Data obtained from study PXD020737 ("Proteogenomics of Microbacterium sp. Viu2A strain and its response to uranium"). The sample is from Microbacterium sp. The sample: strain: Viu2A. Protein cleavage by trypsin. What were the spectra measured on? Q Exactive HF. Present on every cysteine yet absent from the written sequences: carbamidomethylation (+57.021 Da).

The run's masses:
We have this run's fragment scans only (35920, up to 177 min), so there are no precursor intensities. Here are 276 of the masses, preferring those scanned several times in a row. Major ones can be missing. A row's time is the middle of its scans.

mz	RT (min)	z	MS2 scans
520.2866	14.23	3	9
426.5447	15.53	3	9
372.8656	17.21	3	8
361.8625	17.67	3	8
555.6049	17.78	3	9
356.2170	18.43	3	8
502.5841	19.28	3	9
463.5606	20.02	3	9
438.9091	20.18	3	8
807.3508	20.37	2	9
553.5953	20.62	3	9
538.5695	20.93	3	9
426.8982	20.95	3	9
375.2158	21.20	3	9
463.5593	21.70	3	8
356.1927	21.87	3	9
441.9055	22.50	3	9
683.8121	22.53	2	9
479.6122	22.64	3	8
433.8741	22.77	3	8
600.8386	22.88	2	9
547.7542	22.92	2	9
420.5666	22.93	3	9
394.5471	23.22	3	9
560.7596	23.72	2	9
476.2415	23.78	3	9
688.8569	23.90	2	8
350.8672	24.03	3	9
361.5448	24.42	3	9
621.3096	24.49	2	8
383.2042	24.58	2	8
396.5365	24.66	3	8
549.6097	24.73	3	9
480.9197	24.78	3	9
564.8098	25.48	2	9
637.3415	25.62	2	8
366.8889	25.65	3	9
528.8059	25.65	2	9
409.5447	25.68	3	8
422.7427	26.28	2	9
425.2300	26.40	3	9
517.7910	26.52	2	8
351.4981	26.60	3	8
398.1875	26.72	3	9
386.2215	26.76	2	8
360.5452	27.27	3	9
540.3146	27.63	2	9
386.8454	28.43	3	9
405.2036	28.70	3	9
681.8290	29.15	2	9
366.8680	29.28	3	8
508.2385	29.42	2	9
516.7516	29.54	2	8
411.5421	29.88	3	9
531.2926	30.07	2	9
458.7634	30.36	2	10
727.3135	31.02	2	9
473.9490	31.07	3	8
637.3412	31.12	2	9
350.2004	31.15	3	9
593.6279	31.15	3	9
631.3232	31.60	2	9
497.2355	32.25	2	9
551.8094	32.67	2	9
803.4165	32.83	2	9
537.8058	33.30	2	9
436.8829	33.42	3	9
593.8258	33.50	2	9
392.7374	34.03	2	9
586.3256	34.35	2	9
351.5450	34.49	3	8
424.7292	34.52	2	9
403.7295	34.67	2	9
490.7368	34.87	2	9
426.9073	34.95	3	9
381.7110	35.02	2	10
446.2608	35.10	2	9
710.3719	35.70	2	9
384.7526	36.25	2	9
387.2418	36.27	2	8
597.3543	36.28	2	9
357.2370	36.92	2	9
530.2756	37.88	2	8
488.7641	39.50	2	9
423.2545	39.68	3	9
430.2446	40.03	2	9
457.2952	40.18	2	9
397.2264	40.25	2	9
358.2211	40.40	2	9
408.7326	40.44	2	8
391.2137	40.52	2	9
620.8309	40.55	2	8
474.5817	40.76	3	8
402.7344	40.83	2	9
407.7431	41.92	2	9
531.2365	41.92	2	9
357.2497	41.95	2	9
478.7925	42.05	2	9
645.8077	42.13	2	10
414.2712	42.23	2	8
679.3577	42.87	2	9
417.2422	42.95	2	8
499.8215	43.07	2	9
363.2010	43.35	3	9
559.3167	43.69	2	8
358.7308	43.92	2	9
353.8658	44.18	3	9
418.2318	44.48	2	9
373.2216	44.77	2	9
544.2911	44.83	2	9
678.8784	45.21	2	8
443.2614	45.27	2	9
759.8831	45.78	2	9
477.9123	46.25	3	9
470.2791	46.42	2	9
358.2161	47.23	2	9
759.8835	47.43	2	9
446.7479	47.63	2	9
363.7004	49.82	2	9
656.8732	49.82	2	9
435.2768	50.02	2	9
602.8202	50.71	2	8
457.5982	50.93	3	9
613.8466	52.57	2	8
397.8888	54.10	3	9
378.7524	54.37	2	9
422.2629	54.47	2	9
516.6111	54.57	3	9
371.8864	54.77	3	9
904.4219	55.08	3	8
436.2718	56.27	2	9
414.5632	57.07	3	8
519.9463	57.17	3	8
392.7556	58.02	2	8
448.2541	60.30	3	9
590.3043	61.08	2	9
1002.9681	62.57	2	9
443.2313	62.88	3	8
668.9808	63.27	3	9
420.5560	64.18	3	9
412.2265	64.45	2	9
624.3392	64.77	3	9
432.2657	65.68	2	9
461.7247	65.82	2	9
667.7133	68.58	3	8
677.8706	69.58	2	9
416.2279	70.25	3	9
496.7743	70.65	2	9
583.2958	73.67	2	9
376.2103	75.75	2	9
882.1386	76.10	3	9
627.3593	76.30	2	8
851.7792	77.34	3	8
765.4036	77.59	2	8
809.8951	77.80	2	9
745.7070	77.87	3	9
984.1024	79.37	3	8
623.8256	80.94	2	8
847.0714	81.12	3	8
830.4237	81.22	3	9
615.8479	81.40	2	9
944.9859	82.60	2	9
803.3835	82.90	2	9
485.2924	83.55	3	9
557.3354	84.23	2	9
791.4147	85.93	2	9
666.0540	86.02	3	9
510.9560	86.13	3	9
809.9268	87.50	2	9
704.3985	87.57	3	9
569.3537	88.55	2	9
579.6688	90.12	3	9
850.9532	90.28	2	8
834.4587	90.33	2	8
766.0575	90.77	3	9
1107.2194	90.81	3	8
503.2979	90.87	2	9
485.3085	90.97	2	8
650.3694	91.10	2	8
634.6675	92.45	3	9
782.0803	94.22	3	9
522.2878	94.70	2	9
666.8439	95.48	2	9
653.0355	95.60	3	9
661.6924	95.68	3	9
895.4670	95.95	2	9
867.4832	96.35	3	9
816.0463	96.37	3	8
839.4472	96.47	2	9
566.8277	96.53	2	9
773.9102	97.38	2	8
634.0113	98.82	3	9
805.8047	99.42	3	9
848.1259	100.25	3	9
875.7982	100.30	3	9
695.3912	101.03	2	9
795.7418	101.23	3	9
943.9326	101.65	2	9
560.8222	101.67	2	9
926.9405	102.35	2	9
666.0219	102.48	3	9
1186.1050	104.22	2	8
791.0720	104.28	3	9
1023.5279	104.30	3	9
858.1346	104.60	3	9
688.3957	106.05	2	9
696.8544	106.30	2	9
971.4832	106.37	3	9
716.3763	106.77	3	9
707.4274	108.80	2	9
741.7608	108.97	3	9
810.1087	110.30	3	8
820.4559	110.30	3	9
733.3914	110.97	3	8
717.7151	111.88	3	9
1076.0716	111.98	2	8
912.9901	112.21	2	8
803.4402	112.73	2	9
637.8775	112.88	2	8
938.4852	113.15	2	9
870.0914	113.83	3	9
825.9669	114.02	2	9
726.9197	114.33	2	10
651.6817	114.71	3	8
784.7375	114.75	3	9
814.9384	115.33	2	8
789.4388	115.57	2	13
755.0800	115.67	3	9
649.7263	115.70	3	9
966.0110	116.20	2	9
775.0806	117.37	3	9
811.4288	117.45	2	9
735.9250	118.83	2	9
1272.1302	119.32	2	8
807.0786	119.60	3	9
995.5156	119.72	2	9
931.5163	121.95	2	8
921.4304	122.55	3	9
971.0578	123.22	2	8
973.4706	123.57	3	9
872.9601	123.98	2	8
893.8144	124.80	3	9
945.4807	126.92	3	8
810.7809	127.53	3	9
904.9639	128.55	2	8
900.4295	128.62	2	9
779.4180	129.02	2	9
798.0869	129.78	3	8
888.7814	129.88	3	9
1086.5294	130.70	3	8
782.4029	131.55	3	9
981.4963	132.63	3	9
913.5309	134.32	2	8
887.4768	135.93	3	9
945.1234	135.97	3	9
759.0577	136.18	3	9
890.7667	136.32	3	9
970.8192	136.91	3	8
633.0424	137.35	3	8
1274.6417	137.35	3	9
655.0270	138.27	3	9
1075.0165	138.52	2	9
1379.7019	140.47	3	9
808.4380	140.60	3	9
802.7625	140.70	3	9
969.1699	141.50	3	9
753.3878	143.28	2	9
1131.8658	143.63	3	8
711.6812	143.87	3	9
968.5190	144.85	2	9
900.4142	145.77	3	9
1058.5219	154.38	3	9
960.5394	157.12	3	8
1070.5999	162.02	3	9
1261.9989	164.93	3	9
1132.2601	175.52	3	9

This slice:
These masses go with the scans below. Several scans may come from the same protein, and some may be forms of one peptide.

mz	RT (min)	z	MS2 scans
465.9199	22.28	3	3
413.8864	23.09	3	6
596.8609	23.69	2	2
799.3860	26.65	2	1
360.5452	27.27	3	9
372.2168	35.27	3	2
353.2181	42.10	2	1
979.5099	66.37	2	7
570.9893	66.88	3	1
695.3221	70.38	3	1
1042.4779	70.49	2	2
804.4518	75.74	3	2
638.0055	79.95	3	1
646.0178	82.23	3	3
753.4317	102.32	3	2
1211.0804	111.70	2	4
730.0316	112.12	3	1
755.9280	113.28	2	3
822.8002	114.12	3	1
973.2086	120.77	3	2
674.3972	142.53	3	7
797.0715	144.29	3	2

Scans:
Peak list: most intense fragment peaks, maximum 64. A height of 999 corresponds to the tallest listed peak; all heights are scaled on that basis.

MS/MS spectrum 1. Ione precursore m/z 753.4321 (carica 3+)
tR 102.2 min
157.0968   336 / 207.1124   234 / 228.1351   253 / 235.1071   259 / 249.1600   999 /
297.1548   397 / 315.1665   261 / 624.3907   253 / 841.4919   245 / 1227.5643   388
Labelled peaks:
| m/z | ion |
|---|---|
| 157.0968 | b2 |
| 228.1351 | b3 |
| 297.1548 | b4-H2O |
| 315.1665 | b4 |
| 624.3907 | y12 2+ |
| 841.4919 | y16 2+ |
Putative peptide: VGASVYYEAAAAGAIPIIRPLR
Probability correct: 60%
Source protein: Homoserine dehydrogenase (F6W70_06435, A0AAD3ZZJ3, Microbacterium maritypicum), if the peptide is right

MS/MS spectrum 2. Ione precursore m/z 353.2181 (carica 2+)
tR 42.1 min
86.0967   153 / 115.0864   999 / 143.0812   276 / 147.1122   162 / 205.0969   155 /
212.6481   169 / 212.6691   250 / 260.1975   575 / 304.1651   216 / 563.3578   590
Labelled peaks:
| m/z | ion |
|---|---|
| 86.0967 | imm L/I |
| 115.0864 | a2 |
| 143.0812 | b2 |
| 147.1122 | y1 |
| 205.0969 | internal-GF |
| 260.1975 | y2 |
| 304.1651 | internal-GFV |
| 563.3578 | y5 |
Putative peptide: AAGFVIK
Probability correct: 98%
Source protein: Homoserine dehydrogenase (F6W70_06435, A0AAD3ZZJ3, Microbacterium maritypicum)

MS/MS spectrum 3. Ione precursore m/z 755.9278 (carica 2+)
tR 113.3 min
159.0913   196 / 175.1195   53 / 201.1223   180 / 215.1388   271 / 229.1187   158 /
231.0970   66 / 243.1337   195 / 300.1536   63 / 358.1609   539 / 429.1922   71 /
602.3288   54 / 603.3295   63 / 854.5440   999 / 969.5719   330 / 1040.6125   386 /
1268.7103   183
Labelled peaks:
| m/z | ion |
|---|---|
| 175.1195 | y1 |
| 201.1223 | internal-DL-CO |
| 215.1388 | a2 |
| 229.1187 | internal-DL |
| 243.1337 | b2 |
| 300.1536 | internal-DLA |
| 358.1609 | b3 |
| 854.5440 | y8 |
| 969.5719 | y9 |
| 1040.6125 | y10 |
| 1268.7103 | y12 |
Putative peptide: LEDLADPLTLALAR
Probability correct: 90%
Source protein: AAA family ATPase (MLI01_05910, A0A4Y4B258, Microbacterium maritypicum)

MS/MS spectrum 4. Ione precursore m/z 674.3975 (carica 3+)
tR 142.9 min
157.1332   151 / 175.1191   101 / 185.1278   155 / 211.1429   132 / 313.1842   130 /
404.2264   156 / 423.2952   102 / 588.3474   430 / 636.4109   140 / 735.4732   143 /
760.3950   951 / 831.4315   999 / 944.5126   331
Labelled peaks:
| m/z | ion |
|---|---|
| 157.1332 | a2 |
| 175.1191 | y1 |
| 185.1278 | b2 |
| 211.1429 | internal-PL |
| 313.1842 | b3 |
| 404.2264 | y3 |
| 423.2952 | internal-PLIV |
| 588.3474 | y5 |
| 636.4109 | b6 |
| 735.4732 | b7 |
| 760.3950 | y7 |
| 831.4315 | y8 |
| 944.5126 | y9 |
Putative peptide: IAQPLIVAASLIAGDALTQR
Probability correct: 99%
Source protein: [acyl-carrier-protein] S-malonyltransferase (MLI01_20040, A0A4Y4B8K9, Microbacterium maritypicum)

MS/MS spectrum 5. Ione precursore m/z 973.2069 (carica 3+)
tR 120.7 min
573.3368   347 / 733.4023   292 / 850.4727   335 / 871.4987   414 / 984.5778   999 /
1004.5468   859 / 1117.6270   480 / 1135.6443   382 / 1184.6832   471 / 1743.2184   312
Labelled peaks:
| m/z | ion |
|---|---|
| 573.3368 | y5 |
| 733.4023 | b8-H2O |
| 850.4727 | b9 |
| 871.4987 | y8 |
| 984.5778 | y9 |
| 1004.5468 | b11-H2O |
| 1117.6270 | b12-H2O |
| 1135.6443 | b12 |
| 1184.6832 | y11 |
Putative peptide: IAAGHSLTVATLPGTGGTQTVINALGELVR
Probability correct: 60%
Source protein: AAA family ATPase (MLI01_05910, A0A4Y4B258, Microbacterium maritypicum), if the peptide is right

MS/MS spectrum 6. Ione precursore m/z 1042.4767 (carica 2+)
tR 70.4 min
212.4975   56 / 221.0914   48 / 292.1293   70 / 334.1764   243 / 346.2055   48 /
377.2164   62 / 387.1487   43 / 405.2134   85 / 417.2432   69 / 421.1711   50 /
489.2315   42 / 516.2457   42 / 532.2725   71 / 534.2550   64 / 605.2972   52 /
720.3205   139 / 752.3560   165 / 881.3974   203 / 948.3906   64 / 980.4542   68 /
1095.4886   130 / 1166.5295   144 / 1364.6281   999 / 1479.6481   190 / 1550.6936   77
Labelled peaks:
| m/z | ion |
|---|---|
| 221.0914 | internal-GY |
| 292.1293 | internal-GYA |
| 334.1764 | b3 |
| 346.2055 | y3 |
| 377.2164 | a4 |
| 387.1487 | internal-AEAD |
| 405.2134 | b4 |
| 417.2432 | y4 |
| 421.1711 | internal-GYAE |
| 516.2457 | b5-H2O |
| 532.2725 | y5 |
| 534.2550 | b5 |
| 605.2972 | b6 |
| 720.3205 | b7 |
| 752.3560 | y7 |
| 881.3974 | y8 |
| 980.4542 | y9 |
| 1095.4886 | y10 |
| 1166.5295 | y11 |
| 1364.6281 | y13 |
| 1479.6481 | y14 |
| 1550.6936 | y15 |
Putative peptide: LGYAEADPTADVEGYDAAQK
Probability correct: 99%
Source protein: Homoserine dehydrogenase (F6W70_06435, A0AAD3ZZJ3, Microbacterium maritypicum)

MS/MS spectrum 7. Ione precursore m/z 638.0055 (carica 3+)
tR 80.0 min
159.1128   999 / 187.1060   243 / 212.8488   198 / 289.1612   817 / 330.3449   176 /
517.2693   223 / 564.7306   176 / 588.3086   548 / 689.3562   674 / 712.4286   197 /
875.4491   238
Labelled peaks:
| m/z | ion |
|---|---|
| 159.1128 | internal-SV-CO |
| 187.1060 | internal-SV |
| 289.1612 | y3 |
| 517.2693 | y5 |
| 588.3086 | y6 |
| 689.3562 | y7 |
| 875.4491 | y9 |
Putative peptide: QLVFHLGNGASVTAIDGGR
Probability correct: 90%
Source protein: Acetate kinase (ackA, A0AAJ5V9T1, Microbacterium maritypicum)

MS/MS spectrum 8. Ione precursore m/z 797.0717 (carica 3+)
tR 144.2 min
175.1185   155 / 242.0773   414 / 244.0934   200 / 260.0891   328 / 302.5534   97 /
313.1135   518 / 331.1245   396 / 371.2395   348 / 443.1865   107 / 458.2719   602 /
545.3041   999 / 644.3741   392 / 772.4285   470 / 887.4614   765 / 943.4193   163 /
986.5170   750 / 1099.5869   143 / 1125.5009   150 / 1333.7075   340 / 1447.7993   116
Labelled peaks:
| m/z | ion |
|---|---|
| 175.1185 | y1 |
| 242.0773 | b3-H2O |
| 244.0934 | internal-DQ |
| 260.0891 | b3 |
| 313.1135 | b4-H2O |
| 331.1245 | b4 |
| 371.2395 | y3 |
| 458.2719 | y4 |
| 545.3041 | y5 |
| 644.3741 | y6 |
| 772.4285 | y7 |
| 887.4614 | y8 |
| 943.4193 | b11 |
| 986.5170 | y9 |
| 1125.5009 | b13-H2O |
| 1333.7075 | y12 |
Putative peptide: DGSAVADGAQALSFLVDQVSSPVR
Probability correct: 99%
Source protein: [acyl-carrier-protein] S-malonyltransferase (MLI01_20040, A0A4Y4B8K9, Microbacterium maritypicum)

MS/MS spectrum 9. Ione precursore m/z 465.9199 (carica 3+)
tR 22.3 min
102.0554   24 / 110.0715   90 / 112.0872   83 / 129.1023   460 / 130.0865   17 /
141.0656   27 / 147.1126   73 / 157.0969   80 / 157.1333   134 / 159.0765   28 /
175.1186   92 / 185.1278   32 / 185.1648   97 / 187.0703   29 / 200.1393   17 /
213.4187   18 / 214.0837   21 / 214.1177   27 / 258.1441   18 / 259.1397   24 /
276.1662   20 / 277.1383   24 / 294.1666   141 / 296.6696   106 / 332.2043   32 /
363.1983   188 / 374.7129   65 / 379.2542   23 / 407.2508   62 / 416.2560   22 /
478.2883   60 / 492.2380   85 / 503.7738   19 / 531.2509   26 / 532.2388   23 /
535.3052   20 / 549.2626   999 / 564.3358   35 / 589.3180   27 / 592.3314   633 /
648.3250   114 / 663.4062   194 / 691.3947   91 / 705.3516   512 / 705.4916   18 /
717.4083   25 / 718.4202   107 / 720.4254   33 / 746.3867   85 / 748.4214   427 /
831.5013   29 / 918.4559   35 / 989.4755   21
Labelled peaks:
| m/z | ion |
|---|---|
| 102.0554 | imm E |
| 110.0715 | imm H |
| 112.0872 | imm R-NH3 |
| 129.1023 | internal-GV-CO |
| 157.0969 | internal-GV |
| 157.1333 | internal-IA-CO |
| 159.0765 | internal-GE-CO |
| 175.1186 | y1 |
| 185.1278 | internal-IA |
| 187.0703 | internal-GE |
| 214.1177 | internal-GGV |
| 259.1397 | y2-NH3 |
| 276.1662 | y2 |
| 277.1383 | b2-NH3 |
| 294.1666 | b2 |
| 296.6696 | b6 2+ |
| 363.1983 | y3 |
| 374.7129 | b8 2+ |
| 379.2542 | a3 |
| 407.2508 | b3 |
| 478.2883 | b4 |
| 492.2380 | y4 |
| 531.2509 | y5-H2O |
| 532.2388 | y5-NH3 |
| 535.3052 | b5 |
| 549.2626 | y5 |
| 564.3358 | a6 |
| 592.3314 | b6 |
| 648.3250 | y6 |
| 663.4062 | a7 |
| 691.3947 | b7 |
| 705.3516 | y7 |
| 720.4254 | a8 |
| 748.4214 | b8 |
| 918.4559 | y10 |
Putative peptide: RHIAGGVGVGESTR
Probability correct: 99%
Source protein: Homoserine dehydrogenase (F6W70_06435, A0AAD3ZZJ3, Microbacterium maritypicum)

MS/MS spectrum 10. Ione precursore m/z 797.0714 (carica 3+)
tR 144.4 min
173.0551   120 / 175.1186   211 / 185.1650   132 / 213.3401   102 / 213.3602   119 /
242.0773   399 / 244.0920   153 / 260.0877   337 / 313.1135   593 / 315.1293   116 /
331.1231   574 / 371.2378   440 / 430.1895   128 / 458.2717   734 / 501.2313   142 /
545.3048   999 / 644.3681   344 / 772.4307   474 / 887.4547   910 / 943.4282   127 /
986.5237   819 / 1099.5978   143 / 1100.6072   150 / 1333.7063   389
Same precursor as scan 8 and at about the same time. The peaks in common include scan 8's y3, y4, y5, y6, y7, y8, y9 and y12.
Labelled peaks:
| m/z | ion |
|---|---|
| 173.0551 | b2 |
| 175.1186 | y1 |
| 242.0773 | b3-H2O |
| 244.0920 | internal-DQ |
| 260.0877 | b3 |
| 313.1135 | b4-H2O |
| 315.1293 | internal-ADGA |
| 331.1231 | b4 |
| 371.2378 | y3 |
| 430.1895 | b5 |
| 458.2717 | y4 |
| 501.2313 | b6 |
| 545.3048 | y5 |
| 644.3681 | y6 |
| 772.4307 | y7 |
| 887.4547 | y8 |
| 986.5237 | y9 |
| 1099.5978 | y10 |
| 1100.6072 | y10 M+1 |
| 1333.7063 | y12 |
Putative peptide: DGSAVADGAQALSFLVDQVSSPVR
Probability correct: 99%
Source protein: [acyl-carrier-protein] S-malonyltransferase (MLI01_20040, A0A4Y4B8K9, Microbacterium maritypicum)

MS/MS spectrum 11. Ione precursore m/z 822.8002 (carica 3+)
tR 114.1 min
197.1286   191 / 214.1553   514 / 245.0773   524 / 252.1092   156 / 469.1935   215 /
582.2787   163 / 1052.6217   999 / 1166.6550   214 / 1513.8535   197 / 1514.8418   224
Labelled peaks:
| m/z | ion |
|---|---|
| 214.1553 | a2 |
| 245.0773 | internal-DE |
| 252.1092 | internal-HN |
| 469.1935 | b4-NH3 |
| 582.2787 | b5-NH3 |
| 1052.6217 | y11 |
| 1166.6550 | y12 |
| 1513.8535 | y15 |
Putative peptide: QIDELAVLAPLHNPANLAGIVAAR
Probability correct: 60%
Source protein: Acetate kinase (ackA, A0AAJ5V9T1, Microbacterium maritypicum), if the peptide is right

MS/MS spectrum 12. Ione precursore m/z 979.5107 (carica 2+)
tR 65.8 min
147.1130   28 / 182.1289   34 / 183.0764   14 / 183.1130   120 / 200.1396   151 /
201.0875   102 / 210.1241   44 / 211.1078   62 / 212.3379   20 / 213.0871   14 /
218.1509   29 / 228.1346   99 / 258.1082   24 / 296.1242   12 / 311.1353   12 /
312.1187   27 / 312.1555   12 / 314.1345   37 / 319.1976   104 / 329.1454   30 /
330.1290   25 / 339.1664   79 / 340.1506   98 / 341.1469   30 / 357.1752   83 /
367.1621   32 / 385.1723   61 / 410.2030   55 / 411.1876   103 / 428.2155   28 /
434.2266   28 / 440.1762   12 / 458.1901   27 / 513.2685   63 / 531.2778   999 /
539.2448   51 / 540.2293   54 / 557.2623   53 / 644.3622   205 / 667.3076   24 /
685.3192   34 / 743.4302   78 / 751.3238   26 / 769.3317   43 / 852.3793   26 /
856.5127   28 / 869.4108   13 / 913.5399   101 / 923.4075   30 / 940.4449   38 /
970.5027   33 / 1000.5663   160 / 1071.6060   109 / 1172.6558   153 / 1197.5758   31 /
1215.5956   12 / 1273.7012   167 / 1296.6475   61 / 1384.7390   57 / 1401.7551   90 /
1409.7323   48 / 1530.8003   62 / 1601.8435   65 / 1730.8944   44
Labelled peaks:
| m/z | ion |
|---|---|
| 147.1130 | y1 |
| 183.0764 | internal-EA-H2O |
| 200.1396 | a2 |
| 201.0875 | internal-EA |
| 210.1241 | b2-H2O |
| 211.1078 | b2-NH3 |
| 213.0871 | internal-PD |
| 218.1509 | y2 |
| 228.1346 | b2 |
| 258.1082 | internal-EQ |
| 296.1242 | internal-PDT-H2O |
| 311.1353 | internal-AEQ-H2O |
| 312.1187 | internal-EAE-H2O |
| 314.1345 | internal-PDT |
| 319.1976 | y3 |
| 329.1454 | internal-AEQ |
| 330.1290 | internal-EAE |
| 339.1664 | b3-H2O |
| 340.1506 | b3-NH3 |
| 357.1752 | b3 |
| 385.1723 | internal-PDTA |
| 410.2030 | b4-H2O |
| 411.1876 | b4-NH3 |
| 428.2155 | b4 |
| 434.2266 | y4 |
| 458.1901 | internal-EAEQ |
| 513.2685 | y5-H2O |
| 531.2778 | y5 |
| 539.2448 | b5-H2O |
| 540.2293 | b5-NH3 |
| 557.2623 | b5 |
| 644.3622 | y6 |
| 667.3076 | b6-H2O |
| 685.3192 | b6 |
| 743.4302 | y7 |
| 769.3317 | b7-NH3 |
| 856.5127 | y8 |
| 869.4108 | b8-H2O |
| 913.5399 | y9 |
| 940.4449 | b9-H2O |
| 970.5027 | p-H2O 2+ |
| 1000.5663 | y10 |
| 1071.6060 | y11 |
| 1172.6558 | y12 |
| 1197.5758 | b12-H2O |
| 1215.5956 | b12 |
| 1273.7012 | y13 |
| 1296.6475 | b13-H2O |
| 1384.7390 | y14-NH3 |
| 1401.7551 | y14 |
| 1409.7323 | b14-H2O |
| 1530.8003 | y15 |
| 1601.8435 | y16 |
| 1730.8944 | y17 |
Putative peptide: QVEAEQTTASGLVIPDTAK
Probability correct: 99%
Source protein: Co-chaperone GroES (groES, A0ACD4B8W6, Microbacterium maritypicum)

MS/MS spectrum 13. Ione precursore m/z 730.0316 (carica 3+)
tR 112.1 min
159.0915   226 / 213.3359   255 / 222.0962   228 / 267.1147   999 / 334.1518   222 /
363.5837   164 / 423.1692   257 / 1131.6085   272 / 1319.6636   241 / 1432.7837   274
Labelled peaks:
| m/z | ion |
|---|---|
| 159.0915 | imm W |
| 267.1147 | a2 |
| 423.1692 | b3 |
| 1131.6085 | y10 |
| 1319.6636 | y12 |
| 1432.7837 | y13 |
Putative peptide: MYQFWLSTADSDVIDRLK
Probability correct: 60%
Source protein: Tyrosine--tRNA ligase (tyrS, A0AAD3ZYT3, Microbacterium maritypicum), if the peptide is right

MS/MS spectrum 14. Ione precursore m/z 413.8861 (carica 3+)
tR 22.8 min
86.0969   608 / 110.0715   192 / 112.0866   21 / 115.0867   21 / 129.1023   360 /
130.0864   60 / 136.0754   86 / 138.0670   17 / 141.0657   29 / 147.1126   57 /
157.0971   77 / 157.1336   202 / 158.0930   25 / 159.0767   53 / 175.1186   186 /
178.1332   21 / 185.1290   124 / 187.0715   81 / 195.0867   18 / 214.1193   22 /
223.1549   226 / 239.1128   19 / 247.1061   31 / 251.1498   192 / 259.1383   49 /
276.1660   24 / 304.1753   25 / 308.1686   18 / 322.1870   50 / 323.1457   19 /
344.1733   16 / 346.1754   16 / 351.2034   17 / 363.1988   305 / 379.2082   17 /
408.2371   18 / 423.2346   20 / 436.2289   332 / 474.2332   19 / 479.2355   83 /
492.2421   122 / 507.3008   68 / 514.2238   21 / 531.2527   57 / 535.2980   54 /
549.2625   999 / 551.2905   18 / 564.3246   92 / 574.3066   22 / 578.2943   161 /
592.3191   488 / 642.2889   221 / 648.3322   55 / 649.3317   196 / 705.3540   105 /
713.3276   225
Compared with scan 9, the neutral mass is about 156.10 Da lighter. The peaks in common include that scan's y1, y2, y3, y4, y5, y6 and y7. Moved by the same mass: scan 9's b3 to 251.1498 (b2 here), b4 to 322.1870 (b3 here), b5 to 379.2082 (b4 here), b6 to 436.2289 (b5 here), b7 to 535.2980 (b6 here).
Labelled peaks:
| m/z | ion |
|---|---|
| 86.0969 | imm L/I |
| 110.0715 | imm H |
| 112.0866 | imm R-NH3 |
| 129.1023 | internal-GV-CO |
| 157.0971 | internal-GV |
| 157.1336 | internal-IA-CO |
| 158.0930 | y1-NH3 |
| 159.0767 | internal-GE-CO |
| 175.1186 | y1 |
| 185.1290 | internal-IA |
| 187.0715 | internal-GE |
| 214.1193 | internal-GGV |
| 223.1549 | a2 |
| 251.1498 | b2 |
| 259.1383 | y2-NH3 |
| 276.1660 | y2 |
| 304.1753 | b3-H2O |
| 322.1870 | b3 |
| 344.1733 | y7-H2O 2+ |
| 346.1754 | y3-NH3 |
| 363.1988 | y3 |
| 379.2082 | b4 |
| 408.2371 | a5 |
| 436.2289 | b5 |
| 474.2332 | y4-H2O |
| 492.2421 | y4 |
| 507.3008 | a6 |
| 531.2527 | y5-H2O |
| 535.2980 | b6 |
| 549.2625 | y5 |
| 564.3246 | a7 |
| 574.3066 | b7-H2O |
| 592.3191 | b7 |
| 648.3322 | y6 |
| 705.3540 | y7 |
Putative peptide: HIAGGVGVGESTR
Probability correct: 99%
Source protein: Homoserine dehydrogenase (F6W70_06435, A0AAD3ZZJ3, Microbacterium maritypicum)

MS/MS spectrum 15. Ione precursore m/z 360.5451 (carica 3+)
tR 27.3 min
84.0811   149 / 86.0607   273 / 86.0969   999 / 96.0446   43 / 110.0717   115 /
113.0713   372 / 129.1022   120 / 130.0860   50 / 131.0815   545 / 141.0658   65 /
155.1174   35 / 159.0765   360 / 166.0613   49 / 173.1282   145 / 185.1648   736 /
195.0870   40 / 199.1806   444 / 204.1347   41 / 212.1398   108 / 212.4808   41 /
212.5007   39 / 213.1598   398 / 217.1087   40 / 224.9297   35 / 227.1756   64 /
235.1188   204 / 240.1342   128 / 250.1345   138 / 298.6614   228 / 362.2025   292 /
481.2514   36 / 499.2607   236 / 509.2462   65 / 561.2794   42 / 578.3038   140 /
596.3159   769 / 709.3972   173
Labelled peaks:
| m/z | ion |
|---|---|
| 84.0811 | imm K-NH3 |
| 86.0969 | imm L/I |
| 110.0717 | imm H |
| 129.1022 | y1-H2O |
| 130.0860 | y1-NH3 |
| 131.0815 | a2 |
| 141.0658 | b2-H2O |
| 159.0765 | b2 |
| 185.1648 | internal-VI-CO |
| 195.0870 | internal-HG |
| 199.1806 | internal-IL-CO |
| 204.1347 | y2 |
| 213.1598 | internal-VI |
| 227.1756 | internal-IL |
| 235.1188 | internal-PH |
| 240.1342 | b3-H2O |
| 250.1345 | y5 2+ |
| 298.6614 | y6 2+ |
| 362.2025 | y4 |
| 481.2514 | y5-H2O |
| 499.2607 | y5 |
| 578.3038 | y6-H2O |
| 596.3159 | y6 |
| 709.3972 | y7 |
Putative peptide: GTVILPHGTGK
Probability correct: 99%
Source protein: 50S ribosomal protein L1 (rplA, A0ACD4B4H9, Microbacterium maritypicum)

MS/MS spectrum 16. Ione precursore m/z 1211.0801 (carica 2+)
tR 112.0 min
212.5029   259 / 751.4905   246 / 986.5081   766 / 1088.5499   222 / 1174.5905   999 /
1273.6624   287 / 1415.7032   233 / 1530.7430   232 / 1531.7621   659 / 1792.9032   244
Labelled peaks:
| m/z | ion |
|---|---|
| 986.5081 | y9 |
| 1174.5905 | y11 |
| 1273.6624 | y12 |
| 1415.7032 | y14 |
| 1530.7430 | y15 |
Putative peptide: VADGWTNFDAAVSTPELMGQVGR
Probability correct: 60%
Source protein: 50S ribosomal protein L1 (rplA, A0ACD4B4H9, Microbacterium maritypicum), if the peptide is right

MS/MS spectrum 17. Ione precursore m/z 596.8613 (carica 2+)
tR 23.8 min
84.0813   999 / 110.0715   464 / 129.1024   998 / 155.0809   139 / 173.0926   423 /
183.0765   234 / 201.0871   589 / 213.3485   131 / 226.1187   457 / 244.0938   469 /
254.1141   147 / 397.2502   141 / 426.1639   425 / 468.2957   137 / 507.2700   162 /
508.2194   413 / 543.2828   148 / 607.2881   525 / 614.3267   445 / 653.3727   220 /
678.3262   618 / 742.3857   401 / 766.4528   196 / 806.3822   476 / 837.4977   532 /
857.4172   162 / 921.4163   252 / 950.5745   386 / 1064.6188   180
Labelled peaks:
| m/z | ion |
|---|---|
| 84.0813 | imm K-NH3 |
| 110.0715 | imm H |
| 129.1024 | y1-H2O |
| 226.1187 | b2-NH3 |
| 397.2502 | y3 |
| 468.2957 | y4 |
| 653.3727 | y6 |
| 766.4528 | y7 |
| 837.4977 | y8 |
| 950.5745 | y9 |
| 1064.6188 | y10 |
Putative peptide: KNIALGQAHIK
Probability correct: 99%
Source protein: 30S ribosomal protein S11 (rpsK, A0ACD4B3U1, Microbacterium maritypicum)
Another precursor seems to contribute: EAADGAAVDAM[Oxidation]R [z=2] - b2 201.0871, y4 508.2194, y5 607.2881, y6 678.3262, y8 806.3822

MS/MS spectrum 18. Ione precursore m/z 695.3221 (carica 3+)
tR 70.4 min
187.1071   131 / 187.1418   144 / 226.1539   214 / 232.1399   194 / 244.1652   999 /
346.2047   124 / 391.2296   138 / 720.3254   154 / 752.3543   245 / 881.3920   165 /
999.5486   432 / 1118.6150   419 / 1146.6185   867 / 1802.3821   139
The same neutral mass as scan 6, in a different charge state and at about the same time. Recurring here: scan 6's b7, y3, y7 and y8.
Labelled peaks:
| m/z | ion |
|---|---|
| 346.2047 | y3 |
| 720.3254 | b7 |
| 752.3543 | y7 |
| 881.3920 | y8 |
Putative peptide: LGYAEADPTADVEGYDAAQK
Probability correct: 60%
Source protein: Homoserine dehydrogenase (F6W70_06435, A0AAD3ZZJ3, Microbacterium maritypicum), if the peptide is right

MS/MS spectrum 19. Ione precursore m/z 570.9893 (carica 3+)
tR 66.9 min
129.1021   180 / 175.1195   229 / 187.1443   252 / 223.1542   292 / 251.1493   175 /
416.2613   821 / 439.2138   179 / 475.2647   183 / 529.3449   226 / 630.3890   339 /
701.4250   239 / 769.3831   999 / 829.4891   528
Labelled peaks:
| m/z | ion |
|---|---|
| 175.1195 | y1 |
| 416.2613 | y4 |
| 529.3449 | y5 |
| 630.3890 | y6 |
| 701.4250 | y7 |
| 769.3831 | b7 |
| 829.4891 | y9 |
Putative peptide: ERIPASDLGAATIAVAR
Probability correct: 90%
Source protein: L-glutamate gamma-semialdehyde dehydrogenase (MLI01_22830, A0A4Y4B6J0, Microbacterium maritypicum)

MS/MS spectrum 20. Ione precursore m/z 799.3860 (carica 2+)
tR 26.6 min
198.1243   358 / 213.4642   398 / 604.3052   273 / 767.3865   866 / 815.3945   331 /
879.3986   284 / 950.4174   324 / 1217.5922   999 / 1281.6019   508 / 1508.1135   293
Labelled peaks:
| m/z | ion |
|---|---|
| 198.1243 | b2-H2O |
| 604.3052 | y6 |
| 767.3865 | p-CH4SO 2+ |
| 879.3986 | y9 |
| 950.4174 | y10 |
| 1217.5922 | y13-CH4SO |
| 1281.6019 | b13 |
Putative peptide: KSTPYAAGM[Oxidation]AAESAAR
Probability correct: 90%
Source protein: 30S ribosomal protein S11 (rpsK, A0ACD4B3U1, Microbacterium maritypicum)

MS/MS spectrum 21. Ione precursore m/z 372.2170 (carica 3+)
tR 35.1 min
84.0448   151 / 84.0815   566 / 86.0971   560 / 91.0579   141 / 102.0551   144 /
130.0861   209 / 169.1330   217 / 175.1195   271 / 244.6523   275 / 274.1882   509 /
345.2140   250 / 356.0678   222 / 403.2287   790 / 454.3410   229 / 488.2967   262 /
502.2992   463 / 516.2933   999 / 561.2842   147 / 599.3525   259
Labelled peaks:
| m/z | ion |
|---|---|
| 84.0448 | imm E-H2O |
| 102.0551 | imm E |
| 175.1195 | y1 |
| 274.1882 | y2 |
| 403.2287 | y3 |
| 488.2967 | a4 |
| 502.2992 | y4 |
| 516.2933 | b4 |
| 599.3525 | y5 |
Putative peptide: YRPVPVEVR
Probability correct: 99%
Source protein: L-glutamate gamma-semialdehyde dehydrogenase (MLI01_22830, A0A4Y4B6J0, Microbacterium maritypicum)

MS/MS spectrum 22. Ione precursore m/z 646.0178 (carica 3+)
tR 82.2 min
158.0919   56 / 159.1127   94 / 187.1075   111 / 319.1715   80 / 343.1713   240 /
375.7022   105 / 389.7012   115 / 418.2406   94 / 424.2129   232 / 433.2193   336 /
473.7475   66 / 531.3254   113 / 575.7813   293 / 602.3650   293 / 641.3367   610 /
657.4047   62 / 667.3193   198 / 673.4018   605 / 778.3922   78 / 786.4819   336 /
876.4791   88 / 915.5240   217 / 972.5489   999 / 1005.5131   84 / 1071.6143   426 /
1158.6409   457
Labelled peaks:
| m/z | ion |
|---|---|
| 158.0919 | y1-NH3 |
| 159.1127 | internal-SV-CO |
| 187.1075 | internal-SV |
| 319.1715 | y3 |
| 343.1713 | b3 |
| 389.7012 | b8 2+ |
| 418.2406 | y4 |
| 424.2129 | b9-H2O 2+ |
| 433.2193 | b9 2+ |
| 473.7475 | b10-H2O 2+ |
| 531.3254 | y5 |
| 575.7813 | b12 2+ |
| 602.3650 | y6 |
| 641.3367 | b7 |
| 673.4018 | y7 |
| 778.3922 | b8 |
| 786.4819 | y8 |
| 915.5240 | y9 |
| 972.5489 | y10 |
| 1071.6143 | y11 |
| 1158.6409 | y12 |
Putative peptide: RADGIAGHSVGEIAALVGSR
Probability correct: 99%
Source protein: [acyl-carrier-protein] S-malonyltransferase (MLI01_20040, A0A4Y4B8K9, Microbacterium maritypicum)

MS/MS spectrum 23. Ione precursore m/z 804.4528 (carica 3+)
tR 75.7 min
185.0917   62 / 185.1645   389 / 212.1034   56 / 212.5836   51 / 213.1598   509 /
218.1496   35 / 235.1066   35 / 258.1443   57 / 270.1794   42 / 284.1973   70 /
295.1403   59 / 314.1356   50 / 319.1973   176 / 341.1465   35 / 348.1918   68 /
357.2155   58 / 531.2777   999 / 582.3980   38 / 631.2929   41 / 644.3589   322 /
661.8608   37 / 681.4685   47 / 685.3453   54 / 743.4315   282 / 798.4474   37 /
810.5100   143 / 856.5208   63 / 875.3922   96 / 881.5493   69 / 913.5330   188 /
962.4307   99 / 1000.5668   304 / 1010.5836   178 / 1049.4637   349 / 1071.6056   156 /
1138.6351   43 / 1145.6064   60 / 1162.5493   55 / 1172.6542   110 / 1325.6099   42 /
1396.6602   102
Relative to scan 12, the neutral mass is about 453.33 Da heavier. The peaks in common include scan 12's y5, y6, y7, y8, y9, y10, y11 and y12. Shifted by that mass: that scan's b2 to 681.4685 (b6 here), b3 to 810.5100 (b7 here), b4 to 881.5493 (b8 here), b5 to 1010.5836 (b9 here), b6 to 1138.6351 (b10 here).
Labelled peaks:
| m/z | ion |
|---|---|
| 185.1645 | a2 |
| 213.1598 | b2 |
| 218.1496 | y2 |
| 258.1443 | internal-SGL |
| 270.1794 | internal-GLV |
| 314.1356 | internal-PDT |
| 319.1973 | y3 |
| 357.2155 | internal-SGLV |
| 531.2777 | y5 |
| 582.3980 | b5 |
| 644.3589 | y6 |
| 681.4685 | b6 |
| 743.4315 | y7 |
| 798.4474 | p-H2O 3+ |
| 810.5100 | b7 |
| 856.5208 | y8 |
| 881.5493 | b8 |
| 913.5330 | y9 |
| 1000.5668 | y10 |
| 1010.5836 | b9 |
| 1071.6056 | y11 |
| 1138.6351 | b10 |
| 1172.6542 | y12 |
Putative peptide: IVIKQVEAEQTTASGLVIPDTAK
Probability correct: 99%
Source protein: Co-chaperone GroES (groES, A0ACD4B8W6, Microbacterium maritypicum)

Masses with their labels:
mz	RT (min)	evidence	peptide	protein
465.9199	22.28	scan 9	RHIAGGVGVGESTR	Homoserine dehydrogenase (A0AAD3ZZJ3)
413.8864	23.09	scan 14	HIAGGVGVGESTR	Homoserine dehydrogenase (A0AAD3ZZJ3)
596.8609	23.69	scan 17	KNIALGQAHIK	rpsK
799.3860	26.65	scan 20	KSTPYAAGM[Oxidation]AAESAAR	rpsK
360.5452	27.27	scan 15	GTVILPHGTGK	rplA
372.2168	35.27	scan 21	YRPVPVEVR	L-glutamate gamma-semialdehyde dehydrogenase (A0A4Y4B6J0)
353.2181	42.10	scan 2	AAGFVIK	Homoserine dehydrogenase (A0AAD3ZZJ3)
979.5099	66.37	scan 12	QVEAEQTTASGLVIPDTAK	groES
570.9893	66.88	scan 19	ERIPASDLGAATIAVAR	L-glutamate gamma-semialdehyde dehydrogenase (A0A4Y4B6J0)
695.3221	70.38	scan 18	LGYAEADPTADVEGYDAAQK (uncertain)	Homoserine dehydrogenase (A0AAD3ZZJ3), if the peptide is right
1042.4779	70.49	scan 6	LGYAEADPTADVEGYDAAQK	Homoserine dehydrogenase (A0AAD3ZZJ3)
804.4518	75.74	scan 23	IVIKQVEAEQTTASGLVIPDTAK	groES
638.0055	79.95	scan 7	QLVFHLGNGASVTAIDGGR	ackA
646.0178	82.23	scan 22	RADGIAGHSVGEIAALVGSR	[acyl-carrier-protein] S-malonyltransferase (A0A4Y4B8K9)
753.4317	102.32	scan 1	VGASVYYEAAAAGAIPIIRPLR (uncertain)	Homoserine dehydrogenase (A0AAD3ZZJ3), if the peptide is right
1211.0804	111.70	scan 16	VADGWTNFDAAVSTPELMGQVGR (uncertain)	rplA, if the peptide is right
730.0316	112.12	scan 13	MYQFWLSTADSDVIDRLK (uncertain)	tyrS, if the peptide is right
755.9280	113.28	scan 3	LEDLADPLTLALAR	AAA family ATPase (A0A4Y4B258)
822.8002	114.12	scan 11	QIDELAVLAPLHNPANLAGIVAAR (uncertain)	ackA, if the peptide is right
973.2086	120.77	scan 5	IAAGHSLTVATLPGTGGTQTVINALGELVR (uncertain)	AAA family ATPase (A0A4Y4B258), if the peptide is right
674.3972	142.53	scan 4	IAQPLIVAASLIAGDALTQR	[acyl-carrier-protein] S-malonyltransferase (A0A4Y4B8K9)
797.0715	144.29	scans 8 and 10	DGSAVADGAQALSFLVDQVSSPVR	[acyl-carrier-protein] S-malonyltransferase (A0A4Y4B8K9)

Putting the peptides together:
- Scans 2, 6, 9 and 14: 4 peptides of Homoserine dehydrogenase (F6W70_06435, A0AAD3ZZJ3, Microbacterium maritypicum). These scans cover residues 187-206, 242-248 and 325-338 of its 434 residues. Scans 1 and 18 may belong here too.
- Scans 4, 8, 10 and 22: 3 peptides of [acyl-carrier-protein] S-malonyltransferase (MLI01_20040, A0A4Y4B8K9, Microbacterium maritypicum). These scans cover residues 73-92, 96-115 and 239-262 of its 321 residues.
- Scans 12 and 23: 2 peptides of Co-chaperone GroES (groES, A0ACD4B8W6, Microbacterium maritypicum). These scans cover residues 12-34 of its 98 residues.
- Scans 17 and 20: 2 peptides of 30S ribosomal protein S11 (rpsK, A0ACD4B3U1, Microbacterium maritypicum). These scans cover residues 17-27 and 60-75 of its 132 residues.
- Scans 19 and 21: 2 peptides of L-glutamate gamma-semialdehyde dehydrogenase (MLI01_22830, A0A4Y4B6J0, Microbacterium maritypicum). These scans cover residues 546-562 and 1063-1071 of its 1216 residues.